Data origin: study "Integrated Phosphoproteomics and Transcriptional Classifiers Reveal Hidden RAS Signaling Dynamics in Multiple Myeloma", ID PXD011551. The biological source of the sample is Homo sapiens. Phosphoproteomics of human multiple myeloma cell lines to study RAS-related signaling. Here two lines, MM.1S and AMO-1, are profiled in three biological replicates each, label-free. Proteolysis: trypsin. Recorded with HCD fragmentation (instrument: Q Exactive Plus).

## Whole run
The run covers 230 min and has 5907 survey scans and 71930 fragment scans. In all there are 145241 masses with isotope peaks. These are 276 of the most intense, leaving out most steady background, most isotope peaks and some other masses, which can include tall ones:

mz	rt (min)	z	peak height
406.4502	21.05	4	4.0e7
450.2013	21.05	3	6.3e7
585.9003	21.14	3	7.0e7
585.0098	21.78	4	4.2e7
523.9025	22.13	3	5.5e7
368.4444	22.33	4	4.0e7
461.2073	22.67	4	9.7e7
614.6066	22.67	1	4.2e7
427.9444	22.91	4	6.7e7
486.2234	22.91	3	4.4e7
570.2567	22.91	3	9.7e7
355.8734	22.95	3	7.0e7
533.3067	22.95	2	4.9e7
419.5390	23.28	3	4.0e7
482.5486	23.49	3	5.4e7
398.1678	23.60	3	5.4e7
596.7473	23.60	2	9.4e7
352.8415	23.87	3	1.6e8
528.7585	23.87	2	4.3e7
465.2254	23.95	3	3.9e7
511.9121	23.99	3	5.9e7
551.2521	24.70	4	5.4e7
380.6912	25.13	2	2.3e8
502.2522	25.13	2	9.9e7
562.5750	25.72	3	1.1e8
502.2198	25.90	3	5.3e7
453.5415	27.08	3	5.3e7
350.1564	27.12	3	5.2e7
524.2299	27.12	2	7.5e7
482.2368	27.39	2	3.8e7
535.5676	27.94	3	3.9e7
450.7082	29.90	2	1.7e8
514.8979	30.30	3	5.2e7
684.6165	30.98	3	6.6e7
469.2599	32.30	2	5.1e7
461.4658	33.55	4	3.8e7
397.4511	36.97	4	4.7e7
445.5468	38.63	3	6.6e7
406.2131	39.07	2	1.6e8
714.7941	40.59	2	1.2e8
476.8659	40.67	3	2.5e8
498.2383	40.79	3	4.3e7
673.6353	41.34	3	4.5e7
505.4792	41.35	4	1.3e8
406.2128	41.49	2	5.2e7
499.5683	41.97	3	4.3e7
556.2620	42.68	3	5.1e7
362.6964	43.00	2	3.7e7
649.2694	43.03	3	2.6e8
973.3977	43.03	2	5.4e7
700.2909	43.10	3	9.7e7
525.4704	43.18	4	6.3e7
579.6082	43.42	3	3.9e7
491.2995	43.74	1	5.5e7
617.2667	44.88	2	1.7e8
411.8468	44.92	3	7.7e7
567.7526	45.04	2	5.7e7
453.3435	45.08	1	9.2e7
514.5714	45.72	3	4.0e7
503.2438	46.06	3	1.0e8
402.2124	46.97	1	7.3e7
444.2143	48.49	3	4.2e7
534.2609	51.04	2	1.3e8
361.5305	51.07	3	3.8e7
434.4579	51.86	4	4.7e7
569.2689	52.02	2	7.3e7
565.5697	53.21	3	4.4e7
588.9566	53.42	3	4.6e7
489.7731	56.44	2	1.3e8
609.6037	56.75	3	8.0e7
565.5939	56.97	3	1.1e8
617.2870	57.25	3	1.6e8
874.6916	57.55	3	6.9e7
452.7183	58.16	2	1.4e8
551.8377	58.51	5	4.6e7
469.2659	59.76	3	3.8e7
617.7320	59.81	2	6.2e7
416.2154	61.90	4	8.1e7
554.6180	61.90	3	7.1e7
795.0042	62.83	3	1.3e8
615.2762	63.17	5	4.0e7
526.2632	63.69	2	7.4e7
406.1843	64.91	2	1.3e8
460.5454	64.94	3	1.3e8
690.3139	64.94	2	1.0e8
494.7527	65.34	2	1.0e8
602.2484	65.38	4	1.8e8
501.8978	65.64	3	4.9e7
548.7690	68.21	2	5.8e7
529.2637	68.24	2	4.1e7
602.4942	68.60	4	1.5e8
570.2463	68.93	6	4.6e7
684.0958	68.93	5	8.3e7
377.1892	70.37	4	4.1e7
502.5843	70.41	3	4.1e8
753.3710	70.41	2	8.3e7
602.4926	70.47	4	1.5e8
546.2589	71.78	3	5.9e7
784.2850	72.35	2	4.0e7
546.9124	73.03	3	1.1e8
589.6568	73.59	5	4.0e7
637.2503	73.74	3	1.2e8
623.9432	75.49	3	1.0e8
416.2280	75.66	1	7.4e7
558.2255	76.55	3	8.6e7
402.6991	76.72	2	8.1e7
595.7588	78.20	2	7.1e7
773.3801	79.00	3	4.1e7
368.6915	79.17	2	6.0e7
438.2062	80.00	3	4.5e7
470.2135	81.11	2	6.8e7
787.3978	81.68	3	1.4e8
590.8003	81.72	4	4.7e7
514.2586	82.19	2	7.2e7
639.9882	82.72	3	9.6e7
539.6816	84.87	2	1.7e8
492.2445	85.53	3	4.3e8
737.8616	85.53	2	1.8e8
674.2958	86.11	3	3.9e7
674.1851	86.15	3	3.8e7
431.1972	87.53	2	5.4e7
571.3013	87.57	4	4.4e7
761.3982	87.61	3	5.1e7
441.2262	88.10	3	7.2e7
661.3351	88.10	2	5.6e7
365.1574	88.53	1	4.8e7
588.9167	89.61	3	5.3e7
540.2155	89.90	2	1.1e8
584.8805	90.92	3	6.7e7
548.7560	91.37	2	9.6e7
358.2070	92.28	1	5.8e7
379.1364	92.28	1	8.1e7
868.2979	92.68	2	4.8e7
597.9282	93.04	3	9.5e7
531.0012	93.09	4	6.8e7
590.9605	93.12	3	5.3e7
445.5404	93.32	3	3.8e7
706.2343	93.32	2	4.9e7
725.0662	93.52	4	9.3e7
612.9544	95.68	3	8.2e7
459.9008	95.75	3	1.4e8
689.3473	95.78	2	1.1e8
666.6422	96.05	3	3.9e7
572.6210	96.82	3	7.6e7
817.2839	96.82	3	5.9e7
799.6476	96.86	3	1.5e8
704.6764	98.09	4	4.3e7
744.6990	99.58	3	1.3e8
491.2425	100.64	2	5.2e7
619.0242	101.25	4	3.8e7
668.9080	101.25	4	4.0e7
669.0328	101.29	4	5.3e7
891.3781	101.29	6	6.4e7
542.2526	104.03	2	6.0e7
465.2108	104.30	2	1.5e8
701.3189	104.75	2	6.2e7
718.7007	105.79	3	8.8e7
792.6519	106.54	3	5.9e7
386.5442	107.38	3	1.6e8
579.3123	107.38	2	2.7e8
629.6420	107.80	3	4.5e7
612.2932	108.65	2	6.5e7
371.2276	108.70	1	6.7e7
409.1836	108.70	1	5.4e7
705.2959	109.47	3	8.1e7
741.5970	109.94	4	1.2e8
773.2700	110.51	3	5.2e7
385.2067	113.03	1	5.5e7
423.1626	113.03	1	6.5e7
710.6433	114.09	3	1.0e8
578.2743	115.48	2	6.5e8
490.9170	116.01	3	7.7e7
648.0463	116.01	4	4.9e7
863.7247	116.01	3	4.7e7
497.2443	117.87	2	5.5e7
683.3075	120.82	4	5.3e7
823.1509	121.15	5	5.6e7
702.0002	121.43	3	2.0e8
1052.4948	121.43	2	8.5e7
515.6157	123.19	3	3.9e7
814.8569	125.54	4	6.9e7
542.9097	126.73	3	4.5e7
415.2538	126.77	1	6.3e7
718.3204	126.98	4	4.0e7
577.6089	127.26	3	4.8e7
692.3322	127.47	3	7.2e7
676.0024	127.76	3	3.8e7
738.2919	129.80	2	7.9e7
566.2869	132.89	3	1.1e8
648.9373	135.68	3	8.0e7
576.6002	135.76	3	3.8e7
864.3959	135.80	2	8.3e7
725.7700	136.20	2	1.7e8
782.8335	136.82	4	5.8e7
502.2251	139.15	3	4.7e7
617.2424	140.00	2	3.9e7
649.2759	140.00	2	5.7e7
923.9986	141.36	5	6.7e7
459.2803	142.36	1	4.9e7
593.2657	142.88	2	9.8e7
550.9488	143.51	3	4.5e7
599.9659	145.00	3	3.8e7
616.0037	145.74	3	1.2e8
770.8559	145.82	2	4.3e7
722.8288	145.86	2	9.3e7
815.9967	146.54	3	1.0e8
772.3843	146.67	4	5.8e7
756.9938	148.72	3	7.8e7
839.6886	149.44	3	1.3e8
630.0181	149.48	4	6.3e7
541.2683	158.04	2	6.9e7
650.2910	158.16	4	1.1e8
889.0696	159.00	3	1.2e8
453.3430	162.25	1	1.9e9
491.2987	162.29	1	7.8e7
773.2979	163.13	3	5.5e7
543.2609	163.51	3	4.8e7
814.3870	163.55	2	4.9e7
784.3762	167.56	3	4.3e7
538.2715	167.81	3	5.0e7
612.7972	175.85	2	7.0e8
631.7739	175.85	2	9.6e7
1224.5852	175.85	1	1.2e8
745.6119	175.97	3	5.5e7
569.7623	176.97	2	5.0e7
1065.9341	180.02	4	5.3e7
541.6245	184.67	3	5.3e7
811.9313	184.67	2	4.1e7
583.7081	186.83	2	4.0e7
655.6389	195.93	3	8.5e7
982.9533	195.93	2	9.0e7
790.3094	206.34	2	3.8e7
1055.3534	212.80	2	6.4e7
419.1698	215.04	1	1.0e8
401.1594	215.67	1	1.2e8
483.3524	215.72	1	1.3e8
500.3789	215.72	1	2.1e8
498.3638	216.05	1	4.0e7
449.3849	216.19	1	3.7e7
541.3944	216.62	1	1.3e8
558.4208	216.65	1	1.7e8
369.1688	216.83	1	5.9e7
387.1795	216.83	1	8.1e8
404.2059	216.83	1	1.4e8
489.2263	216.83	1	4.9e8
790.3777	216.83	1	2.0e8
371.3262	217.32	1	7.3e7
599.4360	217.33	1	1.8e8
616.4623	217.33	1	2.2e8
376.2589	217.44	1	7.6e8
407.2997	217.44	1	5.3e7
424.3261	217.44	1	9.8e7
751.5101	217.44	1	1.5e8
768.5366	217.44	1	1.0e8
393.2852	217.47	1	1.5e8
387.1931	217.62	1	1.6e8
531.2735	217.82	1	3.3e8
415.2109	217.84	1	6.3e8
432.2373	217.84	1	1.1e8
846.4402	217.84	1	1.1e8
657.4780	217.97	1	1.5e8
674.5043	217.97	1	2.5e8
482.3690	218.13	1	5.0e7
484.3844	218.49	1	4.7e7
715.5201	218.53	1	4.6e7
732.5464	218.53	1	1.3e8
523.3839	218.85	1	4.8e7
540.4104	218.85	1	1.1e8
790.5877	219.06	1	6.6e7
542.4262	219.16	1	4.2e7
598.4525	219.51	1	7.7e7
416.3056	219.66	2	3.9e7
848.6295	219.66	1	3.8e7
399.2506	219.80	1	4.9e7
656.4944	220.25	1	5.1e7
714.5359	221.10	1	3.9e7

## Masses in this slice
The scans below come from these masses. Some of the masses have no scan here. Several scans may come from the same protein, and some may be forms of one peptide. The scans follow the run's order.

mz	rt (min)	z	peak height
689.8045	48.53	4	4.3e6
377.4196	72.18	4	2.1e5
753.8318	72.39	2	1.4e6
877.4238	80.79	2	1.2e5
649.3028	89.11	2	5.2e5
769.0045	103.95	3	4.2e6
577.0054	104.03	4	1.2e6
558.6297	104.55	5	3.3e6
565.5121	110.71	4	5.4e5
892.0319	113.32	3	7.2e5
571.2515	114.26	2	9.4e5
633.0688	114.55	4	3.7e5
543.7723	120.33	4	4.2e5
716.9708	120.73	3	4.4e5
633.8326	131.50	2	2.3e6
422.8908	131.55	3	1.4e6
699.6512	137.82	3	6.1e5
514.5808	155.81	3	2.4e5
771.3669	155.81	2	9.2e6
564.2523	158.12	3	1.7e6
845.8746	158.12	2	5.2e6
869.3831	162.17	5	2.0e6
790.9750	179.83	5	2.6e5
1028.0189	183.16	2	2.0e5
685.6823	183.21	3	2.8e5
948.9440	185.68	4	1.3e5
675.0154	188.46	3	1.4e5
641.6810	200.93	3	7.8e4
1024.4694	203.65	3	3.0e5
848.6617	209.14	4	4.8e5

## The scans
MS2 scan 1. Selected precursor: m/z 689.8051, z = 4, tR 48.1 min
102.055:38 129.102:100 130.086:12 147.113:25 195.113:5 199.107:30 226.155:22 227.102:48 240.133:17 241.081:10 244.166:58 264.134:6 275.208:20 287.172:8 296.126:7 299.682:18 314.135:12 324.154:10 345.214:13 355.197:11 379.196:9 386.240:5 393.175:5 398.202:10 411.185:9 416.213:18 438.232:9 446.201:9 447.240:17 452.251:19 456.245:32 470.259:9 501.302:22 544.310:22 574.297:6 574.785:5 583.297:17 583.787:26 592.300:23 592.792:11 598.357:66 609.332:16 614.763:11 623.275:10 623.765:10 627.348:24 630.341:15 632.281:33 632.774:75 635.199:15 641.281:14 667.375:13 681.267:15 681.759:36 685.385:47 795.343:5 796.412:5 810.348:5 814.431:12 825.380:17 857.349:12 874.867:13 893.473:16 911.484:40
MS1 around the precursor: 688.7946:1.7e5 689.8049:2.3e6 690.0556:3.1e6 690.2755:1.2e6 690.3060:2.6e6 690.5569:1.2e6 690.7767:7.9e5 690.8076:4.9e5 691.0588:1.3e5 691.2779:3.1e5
Peak assignments: no assignments
Best hit: no reliable match

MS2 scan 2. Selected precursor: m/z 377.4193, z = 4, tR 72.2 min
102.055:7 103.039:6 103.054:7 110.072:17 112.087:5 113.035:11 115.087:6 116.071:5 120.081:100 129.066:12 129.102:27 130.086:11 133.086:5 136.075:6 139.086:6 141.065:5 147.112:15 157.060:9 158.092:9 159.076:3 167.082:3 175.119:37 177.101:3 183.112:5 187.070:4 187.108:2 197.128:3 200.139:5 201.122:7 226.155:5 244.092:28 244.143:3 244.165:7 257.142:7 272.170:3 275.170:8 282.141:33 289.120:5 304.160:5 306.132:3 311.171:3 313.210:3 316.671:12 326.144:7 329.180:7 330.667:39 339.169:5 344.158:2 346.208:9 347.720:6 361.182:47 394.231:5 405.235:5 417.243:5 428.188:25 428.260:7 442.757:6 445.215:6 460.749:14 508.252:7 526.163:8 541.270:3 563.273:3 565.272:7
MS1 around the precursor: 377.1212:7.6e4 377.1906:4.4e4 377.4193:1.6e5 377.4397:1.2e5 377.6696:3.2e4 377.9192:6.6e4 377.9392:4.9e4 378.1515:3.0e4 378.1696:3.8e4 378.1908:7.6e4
Peak assignments:
imm(E)	102.055
imm(H)	110.072
imm(R-NH3)	112.087
imm(F)	120.081
y1-NH3	158.092
int. GE-CO	159.076
y1	175.119
int. GE	187.070
b5-H3PO4^2	282.141
y2	304.160
b6-H3PO4^2	330.667
y3-NH3	344.158
y3	361.182
b7^2	428.188
y4	508.252
b5-H3PO4	563.273
y5	565.272
Best hit: HKMS[+79.9663]PPPSGFGER
Estimated confidence: 98%

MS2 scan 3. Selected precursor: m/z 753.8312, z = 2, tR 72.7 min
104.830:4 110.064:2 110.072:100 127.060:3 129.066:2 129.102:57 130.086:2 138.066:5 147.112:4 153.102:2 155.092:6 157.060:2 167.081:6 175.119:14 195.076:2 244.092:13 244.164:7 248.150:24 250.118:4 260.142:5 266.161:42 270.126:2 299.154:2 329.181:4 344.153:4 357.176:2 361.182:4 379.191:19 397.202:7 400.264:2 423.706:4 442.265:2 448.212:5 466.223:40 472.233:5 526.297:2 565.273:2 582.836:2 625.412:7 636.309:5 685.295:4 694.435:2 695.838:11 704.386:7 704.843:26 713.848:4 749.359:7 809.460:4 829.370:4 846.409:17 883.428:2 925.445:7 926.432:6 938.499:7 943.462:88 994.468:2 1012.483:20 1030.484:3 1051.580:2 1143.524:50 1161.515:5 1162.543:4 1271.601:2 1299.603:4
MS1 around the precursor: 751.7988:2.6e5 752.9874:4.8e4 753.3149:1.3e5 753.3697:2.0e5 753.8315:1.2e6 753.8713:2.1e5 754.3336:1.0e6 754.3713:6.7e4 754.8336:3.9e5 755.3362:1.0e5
Same neutral mass as scan 2, in a different charge state and at about the same time. Recurring here: scan 2's y1, y3 and y5.
Peak assignments:
imm(H)	110.072
y1	175.119
b2-H2O	248.150
int. KM	260.142
b2	266.161
y3-NH3	344.153
y3	361.182
b3-H2O	379.191
b3	397.202
y8^2	423.706
b4-H3PO4	466.223
y9^2	472.233
y5	565.273
y12-H3PO4^2	636.309
y12^2	685.295
precursor-H3PO4^2	704.843
y7	749.359
y8	846.409
y9-H2O	925.445
y9-NH3	926.432
y9	943.462
y10-H3PO4	1012.483
y11-H3PO4	1143.524
Best hit: HKMS[+79.9663]PPPSGFGER
Estimated confidence: 99%

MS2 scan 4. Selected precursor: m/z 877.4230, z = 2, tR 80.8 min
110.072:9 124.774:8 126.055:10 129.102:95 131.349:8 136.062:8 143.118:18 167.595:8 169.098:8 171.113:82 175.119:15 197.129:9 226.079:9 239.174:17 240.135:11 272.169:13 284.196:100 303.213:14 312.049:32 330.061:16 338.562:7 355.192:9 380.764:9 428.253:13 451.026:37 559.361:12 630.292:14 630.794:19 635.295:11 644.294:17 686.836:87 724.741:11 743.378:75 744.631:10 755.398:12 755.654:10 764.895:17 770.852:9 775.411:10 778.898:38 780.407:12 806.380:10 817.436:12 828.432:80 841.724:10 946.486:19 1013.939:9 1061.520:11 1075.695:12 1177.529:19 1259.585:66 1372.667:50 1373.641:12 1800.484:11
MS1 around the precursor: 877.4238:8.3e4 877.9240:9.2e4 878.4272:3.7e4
Peak assignments:
y1-H2O	129.102
a2	143.118
b2	171.113
b3	284.196
y2	303.213
y4	559.361
y10-H3PO4^2	630.292
y10-H3PO4^2+i	630.794
y11-H3PO4^2	686.836
y12-H3PO4^2	743.378
y13-H3PO4^2	778.898
precursor-H3PO4^2	828.432
y7	946.486
y8	1061.520
y10-H3PO4	1259.585
y11-H3PO4	1372.667
Best hit: VAILT[+79.9663]DDEEEQKRK
Estimated confidence: 99%

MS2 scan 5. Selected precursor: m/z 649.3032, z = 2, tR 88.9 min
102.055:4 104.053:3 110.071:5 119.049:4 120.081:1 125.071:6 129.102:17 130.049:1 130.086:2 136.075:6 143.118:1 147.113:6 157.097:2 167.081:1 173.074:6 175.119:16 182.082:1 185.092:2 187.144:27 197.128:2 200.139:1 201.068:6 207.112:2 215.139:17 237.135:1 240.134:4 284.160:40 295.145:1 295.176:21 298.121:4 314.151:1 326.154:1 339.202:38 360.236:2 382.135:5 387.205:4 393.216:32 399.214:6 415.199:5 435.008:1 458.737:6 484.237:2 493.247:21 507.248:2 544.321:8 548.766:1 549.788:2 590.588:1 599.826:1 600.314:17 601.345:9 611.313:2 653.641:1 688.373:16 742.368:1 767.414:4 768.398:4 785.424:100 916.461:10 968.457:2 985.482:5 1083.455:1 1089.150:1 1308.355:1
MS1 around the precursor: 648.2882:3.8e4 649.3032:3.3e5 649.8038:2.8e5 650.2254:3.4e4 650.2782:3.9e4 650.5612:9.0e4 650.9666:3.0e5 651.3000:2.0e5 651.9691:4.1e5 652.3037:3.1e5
Peak assignments:
imm(M)	104.053
int. PS-CO	157.097
int. PS-H2O	167.081
y1	175.119
int. PS	185.092
a2	187.144
b2-H2O	197.128
b2	215.139
b3-H3PO4	284.160
y3	360.236
b3	382.135
y8^2	393.216
b4-H3PO4	415.199
y9^2	458.737
y10-H3PO4^2	493.247
y5	544.321
y11-H3PO4^2	549.788
precursor-H3PO4^2	600.314
y6	601.345
y7	688.373
y8-H2O	767.414
y8-NH3	768.398
y8	785.424
y9	916.461
y10-H3PO4	985.482
y10	1083.455
Best hit: TLS[+79.9663]MPSGPSGKR
Estimated confidence: 99%

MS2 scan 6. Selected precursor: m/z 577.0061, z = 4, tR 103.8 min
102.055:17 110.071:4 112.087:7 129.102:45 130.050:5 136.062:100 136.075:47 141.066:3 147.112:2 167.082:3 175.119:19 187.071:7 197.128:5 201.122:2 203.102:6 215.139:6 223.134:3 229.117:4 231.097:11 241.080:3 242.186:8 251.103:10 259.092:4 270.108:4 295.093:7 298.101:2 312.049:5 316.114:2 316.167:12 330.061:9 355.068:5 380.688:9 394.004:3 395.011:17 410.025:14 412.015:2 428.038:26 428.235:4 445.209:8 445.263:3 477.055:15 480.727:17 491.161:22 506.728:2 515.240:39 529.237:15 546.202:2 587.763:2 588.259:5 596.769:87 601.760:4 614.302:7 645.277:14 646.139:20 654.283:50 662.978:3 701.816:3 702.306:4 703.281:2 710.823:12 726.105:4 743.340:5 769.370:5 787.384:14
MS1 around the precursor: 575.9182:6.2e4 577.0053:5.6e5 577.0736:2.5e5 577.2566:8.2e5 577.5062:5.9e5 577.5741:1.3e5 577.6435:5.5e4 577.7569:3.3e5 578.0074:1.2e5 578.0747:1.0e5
Peak assignments:
imm(E)	102.055
imm(R-NH3)	112.087
imm(Y)	136.075
y1	175.119
int. EG	187.071
int. ID-CO	201.122
int. TE-CO	203.102
y3^2	223.134
int. ID	229.117
int. TE	231.097
int. EE-H2O	241.080
b2	242.186
int. EE	259.092
int. EEG-H2O	298.101
int. EEG	316.114
y5^2	316.167
y6^2	380.688
y3-NH3	428.235
y7^2	445.209
y3	445.263
y8^2	480.727
y9-H3PO4^2	515.240
y10-H3PO4^2	596.769
y5-NH3	614.302
y11-H3PO4^2	654.283
y12-H3PO4^2	710.823
y6-NH3	743.340
b7-H2O	769.370
b7	787.384
Best hit: LKTEEGEIDYS[+79.9663]AEEGENRR
Estimated confidence: 99%

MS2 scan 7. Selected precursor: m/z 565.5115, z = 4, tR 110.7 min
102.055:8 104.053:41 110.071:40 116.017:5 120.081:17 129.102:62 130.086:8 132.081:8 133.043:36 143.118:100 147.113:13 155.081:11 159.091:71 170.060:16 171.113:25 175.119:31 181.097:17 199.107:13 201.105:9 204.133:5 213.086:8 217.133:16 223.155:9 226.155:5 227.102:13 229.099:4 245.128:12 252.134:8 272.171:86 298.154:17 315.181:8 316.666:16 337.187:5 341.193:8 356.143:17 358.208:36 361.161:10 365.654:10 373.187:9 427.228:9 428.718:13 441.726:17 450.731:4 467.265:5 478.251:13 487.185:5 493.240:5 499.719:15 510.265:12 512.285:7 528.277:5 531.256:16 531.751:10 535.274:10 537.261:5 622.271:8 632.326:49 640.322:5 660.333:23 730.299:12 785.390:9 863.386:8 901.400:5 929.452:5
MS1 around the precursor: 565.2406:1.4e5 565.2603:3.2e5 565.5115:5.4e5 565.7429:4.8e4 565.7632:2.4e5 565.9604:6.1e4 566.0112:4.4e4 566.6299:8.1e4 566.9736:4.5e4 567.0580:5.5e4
Peak assignments:
imm(E)	102.055
imm(M)	104.053
imm(H)	110.071
imm(C(cam))	133.043
a2	143.118
int. PG	155.081
imm(W)	159.091
b2	171.113
y1	175.119
int. PT-H2O	181.097
int. PT	199.107
int. MP-CO	201.105
int. KP	226.155
int. PE	227.102
int. MP	229.099
y2	272.171
int. WK	315.181
y6-H3PO4^2	316.666
y3-H3PO4	341.193
int. PEE	356.143
y6^2	365.654
y4-H3PO4	478.251
int. PEEM	487.185
y5-H3PO4	535.274
y6-H3PO4	632.326
b11-H2O^2	640.322
y6	730.299
y8-H3PO4	863.386
Best hit: GIWKKPEEMPTAC[+57.0215]PGHS[+79.9663]PR isolated at M+1
Estimated confidence: 99%

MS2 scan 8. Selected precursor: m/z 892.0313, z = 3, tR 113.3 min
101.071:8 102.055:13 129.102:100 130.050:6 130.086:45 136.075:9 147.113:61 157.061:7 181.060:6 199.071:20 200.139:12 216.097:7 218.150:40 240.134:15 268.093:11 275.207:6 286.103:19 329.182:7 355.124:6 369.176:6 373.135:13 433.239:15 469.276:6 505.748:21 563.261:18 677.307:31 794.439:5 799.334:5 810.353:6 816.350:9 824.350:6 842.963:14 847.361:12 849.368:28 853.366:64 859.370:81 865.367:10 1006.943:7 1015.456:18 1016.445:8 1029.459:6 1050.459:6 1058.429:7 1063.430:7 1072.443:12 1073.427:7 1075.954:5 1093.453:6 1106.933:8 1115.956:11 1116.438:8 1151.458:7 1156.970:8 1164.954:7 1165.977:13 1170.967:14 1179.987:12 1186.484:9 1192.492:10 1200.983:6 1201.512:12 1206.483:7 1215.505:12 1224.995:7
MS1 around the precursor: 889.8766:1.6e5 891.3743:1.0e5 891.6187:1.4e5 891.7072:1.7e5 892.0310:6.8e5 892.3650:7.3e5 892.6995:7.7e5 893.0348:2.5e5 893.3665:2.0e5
Peak assignments:
imm(Q)	101.071
a1	102.055
y1-H2O	129.102
b1	130.050
y1-NH3	130.086
imm(Y)	136.075
y1	147.113
b2-H2O	199.071
y2-H2O	200.139
int. SQ	216.097
y2	218.150
b3-H2O	286.103
y3-NH3	329.182
b4-H2O	373.135
y4	433.239
y8^2	505.748
y9^2	563.261
precursor-H3PO4^3	859.370
y16-NH3^2	1006.943
y16^2	1015.456
b18-H3PO4^2	1072.443
b19-H3PO4^2	1115.956
b20-H3PO4^2	1179.987
b21-H3PO4^2	1215.505
Best hit: [+42.0106]-SSSSSS[+79.9663]PRETYEEDREYESQAK
Estimated confidence: 35%
Not ruled out: [+42.0106]-SS[+79.9663]SSSSPRETYEEDREYESQAK (25%); [+42.0106]-SSS[+79.9663]SSSPRETYEEDREYESQAK (20%); [+42.0106]-SSSS[+79.9663]SSPRETYEEDREYESQAK (5%)

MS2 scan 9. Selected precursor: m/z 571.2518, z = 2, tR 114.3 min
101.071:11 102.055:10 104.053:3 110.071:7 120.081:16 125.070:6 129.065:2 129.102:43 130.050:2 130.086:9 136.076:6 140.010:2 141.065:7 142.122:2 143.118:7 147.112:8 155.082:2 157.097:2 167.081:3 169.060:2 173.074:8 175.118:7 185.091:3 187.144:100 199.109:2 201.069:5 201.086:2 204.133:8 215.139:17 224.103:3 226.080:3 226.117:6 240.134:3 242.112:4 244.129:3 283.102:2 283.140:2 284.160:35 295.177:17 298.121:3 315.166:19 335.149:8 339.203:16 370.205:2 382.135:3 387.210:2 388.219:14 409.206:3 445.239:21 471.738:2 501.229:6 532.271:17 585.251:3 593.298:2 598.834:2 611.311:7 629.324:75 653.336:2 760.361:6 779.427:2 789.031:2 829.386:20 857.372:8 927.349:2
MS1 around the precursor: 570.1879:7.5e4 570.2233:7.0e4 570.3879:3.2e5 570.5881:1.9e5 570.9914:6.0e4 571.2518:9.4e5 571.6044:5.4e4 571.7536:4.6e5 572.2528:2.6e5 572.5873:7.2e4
Compared with scan 5, the neutral mass is about 156.10 Da lighter. Recurring here: scan 5's b2 and b3. Moved by the same mass: scan 5's y3 to 204.133 (y2 here), y5 to 388.219 (y4 here), y6 to 445.239 (y5 here), y7 to 532.271 (y6 here), y8 to 629.324 (y7 here).
Peak assignments:
imm(M)	104.053
y1-H2O	129.102
y1-NH3	130.086
y1	147.112
int. GP	155.082
int. PS-CO	157.097
int. PS-H2O	167.081
int. PS	185.091
a2	187.144
y2	204.133
b2	215.139
int. PSG-H2O	224.103
int. PSG	242.112
b3-H3PO4	284.160
y7^2	315.166
y4-H2O	370.205
b3	382.135
y4	388.219
y5	445.239
y10-H3PO4^2	471.738
y6	532.271
y7-H2O	611.311
y7	629.324
y8	760.361
y9-H3PO4	829.386
y9	927.349
Best hit: TLS[+79.9663]MPSGPSGK
Estimated confidence: 99%

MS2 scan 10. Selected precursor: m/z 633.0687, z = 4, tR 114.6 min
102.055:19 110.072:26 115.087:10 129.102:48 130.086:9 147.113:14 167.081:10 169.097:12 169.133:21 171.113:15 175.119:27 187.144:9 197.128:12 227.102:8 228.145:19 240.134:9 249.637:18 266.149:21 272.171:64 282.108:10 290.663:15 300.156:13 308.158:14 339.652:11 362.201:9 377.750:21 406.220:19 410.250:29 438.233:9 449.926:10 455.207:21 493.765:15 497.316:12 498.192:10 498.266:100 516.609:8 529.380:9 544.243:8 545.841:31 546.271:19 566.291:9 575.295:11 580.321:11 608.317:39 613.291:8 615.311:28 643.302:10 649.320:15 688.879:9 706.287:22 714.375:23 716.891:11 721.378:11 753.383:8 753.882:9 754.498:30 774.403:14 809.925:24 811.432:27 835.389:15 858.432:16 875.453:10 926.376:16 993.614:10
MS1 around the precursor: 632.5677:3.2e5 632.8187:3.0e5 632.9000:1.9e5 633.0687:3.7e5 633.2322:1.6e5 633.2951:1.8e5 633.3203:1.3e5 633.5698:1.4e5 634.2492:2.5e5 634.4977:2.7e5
Peak assignments:
imm(E)	102.055
imm(H)	110.072
y1-H2O	129.102
y1-NH3	130.086
y1	147.113
y6-H3PO4^2	308.158
y3	362.201
y8-H3PO4^2	406.220
y8^2	455.207
b8^2	493.765
b13^3	516.609
b9-H2O^2	566.291
b9^2	575.295
y6-H3PO4	615.311
y7-H3PO4	714.375
b12^2	716.891
b6	721.378
b13^2	774.403
b14^2	809.925
y8-H3PO4	811.432
b7	858.432
Best hit: HLRGQEHKYLLGDAPVS[+79.9663]PSSQK isolated at M+2
Estimated confidence: 85%
Not ruled out: HLRGQEHKYLLGDAPVSPS[+79.9663]SQK isolated at M+2 (10%)

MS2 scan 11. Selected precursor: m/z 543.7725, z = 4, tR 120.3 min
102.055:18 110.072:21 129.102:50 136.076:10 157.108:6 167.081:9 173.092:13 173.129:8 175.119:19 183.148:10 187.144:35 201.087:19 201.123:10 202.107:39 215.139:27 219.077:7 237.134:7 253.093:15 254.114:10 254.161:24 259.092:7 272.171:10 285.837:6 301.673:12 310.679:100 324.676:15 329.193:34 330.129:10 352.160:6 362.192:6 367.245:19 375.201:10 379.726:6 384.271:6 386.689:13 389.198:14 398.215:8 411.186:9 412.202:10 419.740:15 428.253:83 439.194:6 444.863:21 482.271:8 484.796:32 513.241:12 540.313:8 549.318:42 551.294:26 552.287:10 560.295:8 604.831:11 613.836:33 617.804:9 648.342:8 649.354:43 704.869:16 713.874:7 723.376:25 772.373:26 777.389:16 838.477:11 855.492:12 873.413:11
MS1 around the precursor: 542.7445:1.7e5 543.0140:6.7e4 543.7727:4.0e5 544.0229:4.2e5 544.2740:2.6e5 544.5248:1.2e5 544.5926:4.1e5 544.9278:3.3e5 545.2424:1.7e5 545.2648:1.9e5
Peak assignments:
imm(E)	102.055
y1-H2O	157.108
int. EA-CO	173.092
y1	175.119
int. EA	201.087
b2-NH3	237.134
b2	254.161
int. EE	259.092
y2	272.171
y7^3	285.837
b6-H3PO4^2	324.676
int. EAE	330.129
b3	367.245
y6^2	379.726
b7-H3PO4^2	389.198
y7-NH3^2	419.740
y7^2	428.253
b4	482.271
y8^2	484.796
y9-H2O^2	540.313
y9^2	549.318
b5-H3PO4	551.294
y10-H2O^2	604.831
y10^2	613.836
b6-H3PO4	648.342
y11^2	649.354
y12-H2O^2	704.869
y12^2	713.874
b7-H3PO4	777.389
y7-NH3	838.477
y7	855.492
Best hit: RPLDS[+79.9663]PEAEELPAMKRPR
Estimated confidence: 99%

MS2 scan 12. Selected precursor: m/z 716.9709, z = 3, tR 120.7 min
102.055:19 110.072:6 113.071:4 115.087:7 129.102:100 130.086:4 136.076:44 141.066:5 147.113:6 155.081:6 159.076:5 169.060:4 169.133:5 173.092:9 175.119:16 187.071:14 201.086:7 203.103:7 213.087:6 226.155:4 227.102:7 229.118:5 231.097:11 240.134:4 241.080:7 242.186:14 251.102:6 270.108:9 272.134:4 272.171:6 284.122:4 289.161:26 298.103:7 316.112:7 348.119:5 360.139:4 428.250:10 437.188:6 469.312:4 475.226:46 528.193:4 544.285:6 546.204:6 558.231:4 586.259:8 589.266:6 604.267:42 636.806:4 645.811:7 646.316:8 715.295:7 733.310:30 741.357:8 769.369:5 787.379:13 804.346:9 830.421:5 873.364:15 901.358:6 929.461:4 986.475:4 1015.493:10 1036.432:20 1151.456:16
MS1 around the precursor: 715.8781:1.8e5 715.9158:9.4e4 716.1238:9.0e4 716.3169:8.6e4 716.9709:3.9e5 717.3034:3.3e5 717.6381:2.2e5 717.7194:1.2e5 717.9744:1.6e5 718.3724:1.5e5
Against scan 6, this peptide measures about 156.10 Da lighter. Shared peaks include scan 6's b2, b7 and y1. Shifted by that mass: scan 6's y3 to 289.161 (y2 here).
Peak assignments:
imm(E)	102.055
imm(Y)	136.076
int. EG-CO	159.076
int. EG-H2O	169.060
int. AE-CO	173.092
y1	175.119
int. EG	187.071
int. AE	201.086
int. TE-CO	203.103
int. TE-H2O	213.087
int. ID	229.118
int. TE	231.097
b2	242.186
y2-NH3	272.134
y2	289.161
int. EEG-H2O	298.103
int. EEG	316.112
int. TEE	360.139
y8-H3PO4^2	437.188
y4	475.226
y5-H2O	586.259
y5	604.267
y6-H2O	715.295
y6	733.310
b7-H2O	769.369
b7	787.379
y7	804.346
y8-H3PO4	873.364
b9	1015.493
y9-H3PO4	1036.432
y10-H3PO4	1151.456
Best hit: LKTEEGEIDYS[+79.9663]AEEGENR
Estimated confidence: 99%

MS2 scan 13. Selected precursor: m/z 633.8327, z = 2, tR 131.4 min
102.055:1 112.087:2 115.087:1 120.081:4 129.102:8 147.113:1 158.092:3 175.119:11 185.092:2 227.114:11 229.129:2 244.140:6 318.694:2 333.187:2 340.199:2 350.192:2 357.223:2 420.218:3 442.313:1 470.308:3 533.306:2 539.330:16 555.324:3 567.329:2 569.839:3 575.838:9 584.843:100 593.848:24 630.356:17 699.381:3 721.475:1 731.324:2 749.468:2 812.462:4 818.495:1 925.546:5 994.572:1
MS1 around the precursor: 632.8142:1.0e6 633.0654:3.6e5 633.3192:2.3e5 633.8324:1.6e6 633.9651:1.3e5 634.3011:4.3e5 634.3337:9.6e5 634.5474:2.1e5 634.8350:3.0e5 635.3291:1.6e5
Peak assignments:
imm(R-NH3)	112.087
y1-NH3	158.092
y1	175.119
b2-NH3	227.114
y2-NH3	229.129
b2	244.140
b6-H3PO4^2	318.694
y3	333.187
b3-NH3	340.199
y7-H3PO4^2	350.192
b3	357.223
y4	420.218
a4	442.313
b4	470.308
y5	533.306
b5-H3PO4	539.330
precursor-H3PO4^2	584.843
y6	630.356
y7-H3PO4	699.381
b7-H3PO4	749.468
y8-H3PO4	812.462
y9-H3PO4	925.546
b10-H3PO4	994.572
Best hit: SRLLS[+79.9663]PLSSAR
Estimated confidence: 99%

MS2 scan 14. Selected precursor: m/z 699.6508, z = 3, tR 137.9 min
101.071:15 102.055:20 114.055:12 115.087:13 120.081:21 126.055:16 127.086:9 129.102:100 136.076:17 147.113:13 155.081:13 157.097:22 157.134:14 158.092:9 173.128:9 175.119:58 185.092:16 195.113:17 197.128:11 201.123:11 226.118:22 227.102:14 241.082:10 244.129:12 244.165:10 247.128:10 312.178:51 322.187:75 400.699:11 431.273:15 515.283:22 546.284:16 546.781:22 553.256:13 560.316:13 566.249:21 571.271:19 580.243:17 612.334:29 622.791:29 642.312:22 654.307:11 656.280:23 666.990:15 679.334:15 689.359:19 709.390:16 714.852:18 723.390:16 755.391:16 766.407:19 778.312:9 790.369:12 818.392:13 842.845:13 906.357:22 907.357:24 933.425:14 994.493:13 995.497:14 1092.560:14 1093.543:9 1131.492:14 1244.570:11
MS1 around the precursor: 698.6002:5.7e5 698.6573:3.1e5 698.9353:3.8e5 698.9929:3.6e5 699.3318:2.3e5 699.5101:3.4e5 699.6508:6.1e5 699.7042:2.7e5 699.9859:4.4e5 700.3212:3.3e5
Peak assignments:
imm(Q)	101.071
imm(E)	102.055
b1	114.055
y1-NH3	158.092
y1	175.119
y6-H2O^2	400.699
y3	431.273
b5-H2O	553.256
y4	560.316
y9-H3PO4^2	566.249
b5	571.271
y10-H3PO4^2	622.791
b6	642.312
precursor-H3PO4^3	666.990
y11-H3PO4^2	679.334
y5	689.359
y12-H3PO4^2	714.852
b7	755.391
y6	818.392
y7	933.425
y9-H3PO4	1131.492
y10-H3PO4	1244.570
Best hit: [+42.0106]-ADDKVAILT[+79.9663]DDEEEQKR
Estimated confidence: 99%

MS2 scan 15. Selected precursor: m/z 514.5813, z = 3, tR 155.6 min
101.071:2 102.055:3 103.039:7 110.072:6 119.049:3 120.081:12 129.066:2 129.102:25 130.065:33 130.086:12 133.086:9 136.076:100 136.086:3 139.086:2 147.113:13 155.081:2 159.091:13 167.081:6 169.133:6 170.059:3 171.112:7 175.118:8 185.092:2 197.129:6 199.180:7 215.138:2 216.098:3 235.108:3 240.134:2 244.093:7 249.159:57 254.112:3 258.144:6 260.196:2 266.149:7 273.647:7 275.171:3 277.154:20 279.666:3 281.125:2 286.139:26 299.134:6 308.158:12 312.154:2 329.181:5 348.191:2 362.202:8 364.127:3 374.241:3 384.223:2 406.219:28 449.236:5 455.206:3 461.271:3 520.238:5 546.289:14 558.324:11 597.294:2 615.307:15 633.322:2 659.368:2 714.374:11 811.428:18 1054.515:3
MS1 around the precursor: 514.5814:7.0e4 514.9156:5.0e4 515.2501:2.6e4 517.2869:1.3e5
Peak assignments:
imm(Q)	101.071
y1-H2O	129.102
y1-NH3	130.086
imm(Y)	136.076
y1	147.113
int. PS-H2O	167.081
int. PV-CO	169.133
int. LG	171.112
int. PS	185.092
int. PV	197.129
int. SQ	216.098
int. GDA	244.093
a2	249.159
y2-NH3	258.144
y5^2	273.647
y2	275.171
b2	277.154
int. LGD	286.139
y6-H3PO4^2	308.158
y3	362.202
int. PVS[+79.9663]	364.127
y8-H3PO4^2	406.219
y4	449.236
y8^2	455.206
y5	546.289
b6-H2O	615.307
b6	633.322
y7-H3PO4	714.374
b8-H2O	811.428
y11-H3PO4	1054.515
Best hit: YLLGDAPVS[+79.9663]PSSQK
Estimated confidence: 99%

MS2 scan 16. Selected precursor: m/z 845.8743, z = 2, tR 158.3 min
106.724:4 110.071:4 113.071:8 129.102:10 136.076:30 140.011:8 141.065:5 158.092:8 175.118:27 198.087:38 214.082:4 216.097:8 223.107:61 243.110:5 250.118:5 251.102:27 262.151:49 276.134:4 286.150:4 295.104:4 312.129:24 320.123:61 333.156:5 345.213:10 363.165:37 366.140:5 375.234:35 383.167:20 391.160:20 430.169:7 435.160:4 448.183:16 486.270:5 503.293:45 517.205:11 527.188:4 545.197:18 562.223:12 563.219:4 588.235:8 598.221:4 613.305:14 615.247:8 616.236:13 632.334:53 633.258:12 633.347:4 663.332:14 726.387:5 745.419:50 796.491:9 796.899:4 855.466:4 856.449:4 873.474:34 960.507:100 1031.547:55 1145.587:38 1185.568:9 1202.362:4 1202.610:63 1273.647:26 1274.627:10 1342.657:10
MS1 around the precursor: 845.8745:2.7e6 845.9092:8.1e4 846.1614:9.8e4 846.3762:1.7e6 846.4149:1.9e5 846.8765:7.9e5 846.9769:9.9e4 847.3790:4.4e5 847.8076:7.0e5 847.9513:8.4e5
Peak assignments:
imm(Y)	136.076
y1-NH3	158.092
y1	175.118
int. SQ-H2O	198.087
int. SQ	216.097
a2	223.107
int. AGN	243.110
b2	251.102
y2	262.151
b3-H3PO4	320.123
y3	375.234
b4-H3PO4	391.160
b5-H3PO4	448.183
y4-NH3	486.270
y4	503.293
b6-H3PO4	562.223
y5	632.334
b7-H3PO4	633.258
y6	745.419
y7-H2O	855.466
y7-NH3	856.449
y7	873.474
y8	960.507
y9	1031.547
y10	1145.587
y11	1202.610
y12	1273.647
y13-H3PO4	1342.657
Best hit: SYS[+79.9663]AGNASQLEQLSR
Estimated confidence: 98%

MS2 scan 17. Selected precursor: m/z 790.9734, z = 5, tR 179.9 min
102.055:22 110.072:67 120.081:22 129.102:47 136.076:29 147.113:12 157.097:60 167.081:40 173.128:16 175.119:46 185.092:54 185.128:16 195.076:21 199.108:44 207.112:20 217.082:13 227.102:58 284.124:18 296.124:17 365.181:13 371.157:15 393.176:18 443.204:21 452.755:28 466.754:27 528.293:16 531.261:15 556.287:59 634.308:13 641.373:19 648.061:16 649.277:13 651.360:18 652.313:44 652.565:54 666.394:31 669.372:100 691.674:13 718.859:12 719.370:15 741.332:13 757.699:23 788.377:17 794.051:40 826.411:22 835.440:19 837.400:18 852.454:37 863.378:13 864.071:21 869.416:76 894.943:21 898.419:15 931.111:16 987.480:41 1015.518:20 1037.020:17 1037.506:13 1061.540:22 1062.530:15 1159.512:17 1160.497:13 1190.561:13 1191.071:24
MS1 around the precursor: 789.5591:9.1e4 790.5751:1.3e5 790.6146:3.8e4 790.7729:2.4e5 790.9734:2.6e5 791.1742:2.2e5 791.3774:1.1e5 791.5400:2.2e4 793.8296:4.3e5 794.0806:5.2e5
Peak assignments:
imm(E)	102.055
imm(H)	110.072
imm(F)	120.081
int. VG-CO	129.102
imm(Y)	136.076
int. VG	157.097
int. PS-H2O	167.081
y1	175.119
int. PS	185.092
int. PE-CO	199.108
a2	207.112
int. PE	227.102
int. PEG	284.124
int. SPEG	371.157
b4	443.204
b9-H3PO4^2	466.754
a5	528.293
b5	556.287
a6	641.373
b6-H2O	651.360
y5	666.394
b6	669.372
y19^3	691.674
y13^2	718.859
y22^3	794.051
y15^2	826.411
b8-H3PO4	835.440
y7	852.454
y24^3	869.416
y16^2	894.943
y25^3	898.419
y18^2	987.480
y8	1015.518
y19^2	1037.020
b10-H3PO4	1061.540
b10	1159.512
y22^2	1190.561
y22^2+i	1191.071
Best hit: SFAHLLPS[+79.9663]PEPSPEGSYVGQHSQGLGGHYADSYLKR isolated at M+2
Estimated confidence: 95%

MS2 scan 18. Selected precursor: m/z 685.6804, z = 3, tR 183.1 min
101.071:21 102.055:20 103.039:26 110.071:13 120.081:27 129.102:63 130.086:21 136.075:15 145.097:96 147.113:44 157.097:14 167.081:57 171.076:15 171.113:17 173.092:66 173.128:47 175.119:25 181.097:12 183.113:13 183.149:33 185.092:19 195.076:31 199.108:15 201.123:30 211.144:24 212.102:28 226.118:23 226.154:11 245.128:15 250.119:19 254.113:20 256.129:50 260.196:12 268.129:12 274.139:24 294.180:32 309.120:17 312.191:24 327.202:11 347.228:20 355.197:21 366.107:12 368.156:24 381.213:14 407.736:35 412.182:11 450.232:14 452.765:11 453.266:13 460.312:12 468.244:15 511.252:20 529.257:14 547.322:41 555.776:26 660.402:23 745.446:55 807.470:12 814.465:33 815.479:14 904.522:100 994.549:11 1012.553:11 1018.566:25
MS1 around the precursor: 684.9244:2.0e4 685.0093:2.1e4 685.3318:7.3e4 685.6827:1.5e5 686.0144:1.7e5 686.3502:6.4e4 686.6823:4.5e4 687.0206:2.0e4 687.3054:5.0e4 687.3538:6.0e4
Peak assignments:
y1-H2O	129.102
y1-NH3	130.086
a2	145.097
y1	147.113
b2	173.092
b3-H2O	256.129
y2	260.196
b3	274.139
int. PLT-H2O	294.180
int. PLT	312.191
y3	347.228
b4-H2O	355.197
int. PTS[+79.9663]	366.107
y8-H3PO4^2	407.736
y4	460.312
b6-H2O	529.257
y10^2	555.776
y7	745.446
y8-H3PO4	814.465
Best hit: TATVSSPLTSPTS[+79.9663]PSTLSLK
Estimated confidence: 90%

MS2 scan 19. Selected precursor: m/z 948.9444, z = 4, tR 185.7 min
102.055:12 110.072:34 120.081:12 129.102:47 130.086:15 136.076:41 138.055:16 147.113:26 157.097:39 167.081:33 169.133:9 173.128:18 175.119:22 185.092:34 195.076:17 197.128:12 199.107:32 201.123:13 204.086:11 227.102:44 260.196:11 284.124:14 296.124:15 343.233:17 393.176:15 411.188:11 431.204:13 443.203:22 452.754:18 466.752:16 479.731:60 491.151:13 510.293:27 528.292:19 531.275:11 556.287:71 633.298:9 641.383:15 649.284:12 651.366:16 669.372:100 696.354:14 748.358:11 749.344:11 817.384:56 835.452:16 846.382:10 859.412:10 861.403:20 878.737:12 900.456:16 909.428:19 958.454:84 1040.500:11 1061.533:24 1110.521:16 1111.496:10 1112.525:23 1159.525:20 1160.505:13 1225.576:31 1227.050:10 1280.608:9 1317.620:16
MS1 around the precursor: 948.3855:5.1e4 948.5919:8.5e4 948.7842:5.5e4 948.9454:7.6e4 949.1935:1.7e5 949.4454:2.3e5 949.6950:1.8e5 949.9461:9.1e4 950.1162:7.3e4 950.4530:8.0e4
Peak assignments:
imm(E)	102.055
imm(H)	110.072
imm(F)	120.081
y1-H2O	129.102
y1-NH3	130.086
imm(Y)	136.076
y1	147.113
int. VG	157.097
int. PS-H2O	167.081
int. PS	185.092
int. PE-CO	199.107
int. PE	227.102
y2	260.196
int. PEG	284.124
int. PEPS	411.188
b4	443.203
b9-H3PO4^2	466.752
int. PS[+79.9663]PE	491.151
y4	510.293
a5	528.292
b10-H3PO4^2	531.275
b5	556.287
b6-H2O	651.366
b6	669.372
y6	696.354
y14^2	748.358
y23^3	817.384
b8-H3PO4	835.452
y24^3	846.382
y7	859.412
y25^3	878.737
y17^2	909.428
y19^2	1040.500
b10-H3PO4	1061.533
y10	1110.521
y21^2	1112.525
b10	1159.525
y23^2	1225.576
y12	1280.608
y25^2	1317.620
Best hit: SFAHLLPS[+79.9663]PEPSPEGSYVGQHSQGLGGHYADSYLK
Estimated confidence: 99%

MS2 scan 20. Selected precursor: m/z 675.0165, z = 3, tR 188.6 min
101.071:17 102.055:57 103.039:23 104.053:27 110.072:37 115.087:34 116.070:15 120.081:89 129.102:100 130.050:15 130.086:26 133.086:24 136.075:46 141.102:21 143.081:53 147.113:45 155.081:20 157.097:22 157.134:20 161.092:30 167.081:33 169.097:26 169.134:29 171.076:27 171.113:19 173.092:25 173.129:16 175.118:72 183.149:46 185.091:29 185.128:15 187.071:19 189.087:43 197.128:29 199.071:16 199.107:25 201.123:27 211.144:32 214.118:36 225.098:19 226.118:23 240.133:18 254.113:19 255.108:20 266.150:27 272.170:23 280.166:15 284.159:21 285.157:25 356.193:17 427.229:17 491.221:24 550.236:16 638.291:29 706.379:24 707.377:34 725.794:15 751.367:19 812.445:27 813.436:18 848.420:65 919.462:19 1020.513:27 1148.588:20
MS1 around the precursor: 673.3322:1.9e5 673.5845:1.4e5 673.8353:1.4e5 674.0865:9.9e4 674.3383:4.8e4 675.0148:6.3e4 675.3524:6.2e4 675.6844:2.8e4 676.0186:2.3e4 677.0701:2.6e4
Peak assignments:
imm(F)	120.081
a2	161.092
b2-H2O	171.076
y1	175.118
b2	189.087
b3-H2O	284.159
y4	491.221
y5	638.291
y13-H3PO4^2	707.377
y6	751.367
y15-H3PO4^2	812.445
y7	848.420
y8	919.462
y9	1020.513
y10	1148.588
Best hit: TSLPLS[+79.9663]PVKTAPLFSNDR
Estimated confidence: 99%

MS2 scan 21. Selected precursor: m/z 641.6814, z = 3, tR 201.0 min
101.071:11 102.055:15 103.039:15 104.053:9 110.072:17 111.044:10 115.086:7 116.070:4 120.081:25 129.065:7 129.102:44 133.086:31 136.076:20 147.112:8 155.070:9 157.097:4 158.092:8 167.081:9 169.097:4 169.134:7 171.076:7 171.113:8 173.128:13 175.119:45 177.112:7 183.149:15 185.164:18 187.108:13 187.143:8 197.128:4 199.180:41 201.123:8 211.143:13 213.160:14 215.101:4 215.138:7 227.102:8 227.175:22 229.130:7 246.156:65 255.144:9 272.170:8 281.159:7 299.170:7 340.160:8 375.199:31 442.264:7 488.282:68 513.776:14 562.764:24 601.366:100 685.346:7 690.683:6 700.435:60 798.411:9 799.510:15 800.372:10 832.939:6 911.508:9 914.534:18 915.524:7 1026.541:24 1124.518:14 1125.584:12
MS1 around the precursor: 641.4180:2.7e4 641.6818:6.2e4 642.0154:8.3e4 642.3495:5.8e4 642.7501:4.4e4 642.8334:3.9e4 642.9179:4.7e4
Peak assignments:
imm(E)	102.055
y1-NH3	158.092
int. LS-CO	173.128
y1	175.119
int. VL-CO	185.164
int. DV-CO	187.108
a2	199.180
int. LS	201.123
int. VL	213.160
int. DV	215.101
b2	227.175
y2-NH3	229.130
y2	246.156
y3	375.199
y4	488.282
b10-H3PO4^2	513.776
b10^2	562.764
y5	601.366
y6	700.435
y7	799.510
y8	914.534
b10-H3PO4	1026.541
b10	1124.518
Best hit: LLSTKGDT[+79.9663]LDVVLLEAR
Estimated confidence: 40%
Not ruled out: LLS[+79.9663]TKGDTLDVVLLEAR (35%); LLST[+79.9663]KGDTLDVVLLEAR (20%)

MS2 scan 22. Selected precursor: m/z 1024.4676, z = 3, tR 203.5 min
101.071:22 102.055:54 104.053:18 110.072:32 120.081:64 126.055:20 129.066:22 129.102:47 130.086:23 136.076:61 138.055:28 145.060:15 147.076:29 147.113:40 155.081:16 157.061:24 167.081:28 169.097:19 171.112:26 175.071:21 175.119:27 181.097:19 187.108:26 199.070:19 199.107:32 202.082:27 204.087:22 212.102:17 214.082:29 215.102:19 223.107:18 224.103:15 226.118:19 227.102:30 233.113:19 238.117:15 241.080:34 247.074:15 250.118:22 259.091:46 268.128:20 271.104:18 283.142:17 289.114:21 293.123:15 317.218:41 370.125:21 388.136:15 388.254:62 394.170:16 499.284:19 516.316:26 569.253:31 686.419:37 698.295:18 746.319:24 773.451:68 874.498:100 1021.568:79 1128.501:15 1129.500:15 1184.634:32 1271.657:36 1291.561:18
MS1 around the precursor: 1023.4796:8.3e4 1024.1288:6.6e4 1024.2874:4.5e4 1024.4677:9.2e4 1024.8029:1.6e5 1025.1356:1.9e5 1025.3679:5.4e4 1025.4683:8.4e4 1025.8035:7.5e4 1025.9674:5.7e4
Peak assignments:
imm(Q)	101.071
imm(H)	110.072
imm(F)	120.081
int. AG	129.066
y1-H2O	129.102
y1-NH3	130.086
imm(Y)	136.076
int. SG	145.060
a2	147.076
y1	147.113
int. GP	155.081
b2-H2O	157.061
int. GL	171.112
b2	175.071
int. PT-H2O	181.097
int. PT	199.107
int. SGG	202.082
int. GGP	212.102
b3-H2O	214.082
b4-H2O	271.104
b4	289.114
y3	317.218
y4	388.254
y5-NH3	499.284
y5	516.316
y7	686.419
y8	773.451
y9	874.498
y10	1021.568
b13	1128.501
b13+i	1129.500
y11	1184.634
y12	1271.657
b14	1291.561
Best hit: SSGGSGGGPLSHFYSGS[+79.9663]PTSYFTSGLQAGLK
Estimated confidence: 75%
Not ruled out: SSGGSGGGPLSHFYS[+79.9663]GSPTSYFTSGLQAGLK (5%)

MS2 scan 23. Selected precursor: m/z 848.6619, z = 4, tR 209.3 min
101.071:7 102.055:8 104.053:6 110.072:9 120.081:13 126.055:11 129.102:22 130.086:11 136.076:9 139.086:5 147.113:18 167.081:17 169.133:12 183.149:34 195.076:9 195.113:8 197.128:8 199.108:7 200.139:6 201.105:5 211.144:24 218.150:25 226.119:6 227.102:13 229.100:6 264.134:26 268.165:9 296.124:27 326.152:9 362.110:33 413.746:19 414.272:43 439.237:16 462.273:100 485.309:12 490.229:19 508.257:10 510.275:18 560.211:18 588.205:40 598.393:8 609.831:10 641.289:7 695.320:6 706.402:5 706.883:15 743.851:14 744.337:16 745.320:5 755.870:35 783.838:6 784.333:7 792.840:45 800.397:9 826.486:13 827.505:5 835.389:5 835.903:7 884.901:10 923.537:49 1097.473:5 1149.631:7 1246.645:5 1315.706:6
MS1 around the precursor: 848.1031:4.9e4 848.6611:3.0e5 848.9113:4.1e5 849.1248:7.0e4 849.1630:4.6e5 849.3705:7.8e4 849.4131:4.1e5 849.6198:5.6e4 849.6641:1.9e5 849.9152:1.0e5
Peak assignments:
imm(Q)	101.071
imm(E)	102.055
imm(M)	104.053
imm(H)	110.072
y1-H2O	129.102
y1-NH3	130.086
y1	147.113
int. PV-CO	169.133
a2	183.149
int. PP	195.113
int. PV	197.128
int. PE-CO	199.108
y2-H2O	200.139
int. PM-CO	201.105
b2	211.144
y2	218.150
int. PE	227.102
int. PM	229.100
int. APV	268.165
int. PPM	326.152
int. PPS[+79.9663]	362.110
y8^2	413.746
y4	414.272
b4	439.237
y9^2	462.273
y5	485.309
int. PPMLA	510.275
int. PPS[+79.9663]PE	588.205
y6	598.393
y12-H3PO4^2	609.831
y14-H3PO4^2	706.883
y14^2	755.870
b15-H3PO4^2	800.397
y8	826.486
y9	923.537
y11	1149.631
y13-H3PO4	1315.706
Best hit: IPPMLS[+79.9663]PVHVQDSTDLAPPS[+79.9663]PEPPMLAPVAK
Estimated confidence: 75%
Not ruled out: IPPMLSPVHVQDS[+79.9663]TDLAPPS[+79.9663]PEPPMLAPVAK (10%)

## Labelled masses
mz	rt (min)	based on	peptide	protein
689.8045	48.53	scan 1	not assigned	-
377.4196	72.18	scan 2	HKMS[+79.9663]PPPSGFGER	RAVER1
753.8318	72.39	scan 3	HKMS[+79.9663]PPPSGFGER	RAVER1
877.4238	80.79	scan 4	VAILT[+79.9663]DDEEEQKRK	MFSD6
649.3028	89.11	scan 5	TLS[+79.9663]MPSGPSGKR	RIC1
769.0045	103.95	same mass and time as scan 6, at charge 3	LKTEEGEIDYS[+79.9663]AEEGENRR	HNRNPLL
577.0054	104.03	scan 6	LKTEEGEIDYS[+79.9663]AEEGENRR	HNRNPLL
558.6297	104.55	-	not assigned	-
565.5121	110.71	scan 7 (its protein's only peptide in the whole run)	GIWKKPEEMPTAC[+57.0215]PGHS[+79.9663]PR isolated at M+1	SMARCAL1 (rests on one peptide)
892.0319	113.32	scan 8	[+42.0106]-SSSSSS[+79.9663]PRETYEEDREYESQAK (site uncertain)	HNRNPLL
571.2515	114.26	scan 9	TLS[+79.9663]MPSGPSGK	RIC1
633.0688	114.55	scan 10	HLRGQEHKYLLGDAPVS[+79.9663]PSSQK isolated at M+2 (site uncertain)	TERF2IP
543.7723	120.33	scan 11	RPLDS[+79.9663]PEAEELPAMKRPR	TAF3
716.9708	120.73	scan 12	LKTEEGEIDYS[+79.9663]AEEGENR	HNRNPLL
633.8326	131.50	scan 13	SRLLS[+79.9663]PLSSAR	RAVER1
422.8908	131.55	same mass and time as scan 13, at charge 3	SRLLS[+79.9663]PLSSAR	RAVER1
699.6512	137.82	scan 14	[+42.0106]-ADDKVAILT[+79.9663]DDEEEQKR	MFSD6
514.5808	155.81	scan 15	YLLGDAPVS[+79.9663]PSSQK	TERF2IP
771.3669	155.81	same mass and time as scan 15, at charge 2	YLLGDAPVS[+79.9663]PSSQK	TERF2IP
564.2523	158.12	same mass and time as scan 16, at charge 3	SYS[+79.9663]AGNASQLEQLSR	KANK1
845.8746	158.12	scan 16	SYS[+79.9663]AGNASQLEQLSR	KANK1
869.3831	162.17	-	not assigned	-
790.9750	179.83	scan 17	SFAHLLPS[+79.9663]PEPSPEGSYVGQHSQGLGGHYADSYLKR isolated at M+2	RAVER1
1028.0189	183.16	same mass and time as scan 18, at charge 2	TATVSSPLTSPTS[+79.9663]PSTLSLK	BIN2
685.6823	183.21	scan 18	TATVSSPLTSPTS[+79.9663]PSTLSLK	BIN2
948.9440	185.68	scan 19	SFAHLLPS[+79.9663]PEPSPEGSYVGQHSQGLGGHYADSYLK	RAVER1
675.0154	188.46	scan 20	TSLPLS[+79.9663]PVKTAPLFSNDR	ANKLE2
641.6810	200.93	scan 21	LLSTKGDT[+79.9663]LDVVLLEAR (site uncertain)	TAF3
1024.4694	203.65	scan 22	SSGGSGGGPLSHFYSGS[+79.9663]PTSYFTSGLQAGLK (site uncertain)	RAVER1
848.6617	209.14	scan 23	IPPMLS[+79.9663]PVHVQDSTDLAPPS[+79.9663]PEPPMLAPVAK (site uncertain)	TAF3

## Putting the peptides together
- Scans 2, 3, 13, 17, 19 and 22: 5 peptides of Isoform 2 of Ribonucleoprotein PTB-binding 1 (RAVER1, Q8IY67-2). These scans cover residues 563-573, 614-657 and 700-735 of its 739 residues.
- Scans 4 and 14: 2 peptides of Major facilitator superfamily domain-containing protein 6 (MFSD6, Q6ZSS7). These scans cover residues 2-19 of its 791 residues.
- Scans 5 and 9: 2 peptides of Guanine nucleotide exchange factor subunit RIC1 (RIC1, Q4ADV7). These scans cover residues 1035-1046 of its 1423 residues.
- Scans 6, 8 and 12: 3 peptides of Heterogeneous nuclear ribonucleoprotein L-like (HNRNPLL, Q8WVV9). These scans cover residues 2-23 and 25-43 of its 542 residues.
- Scans 10 and 15: 2 peptides of Telomeric repeat-binding factor 2-interacting protein 1 (TERF2IP, Q9NYB0). These scans cover residues 187-208 of its 399 residues.
- Scans 11, 21 and 23: 3 peptides of Transcription initiation factor TFIID subunit 3 (TAF3, Q5VWG9). These scans cover residues 179-213 and 224-254 of its 929 residues.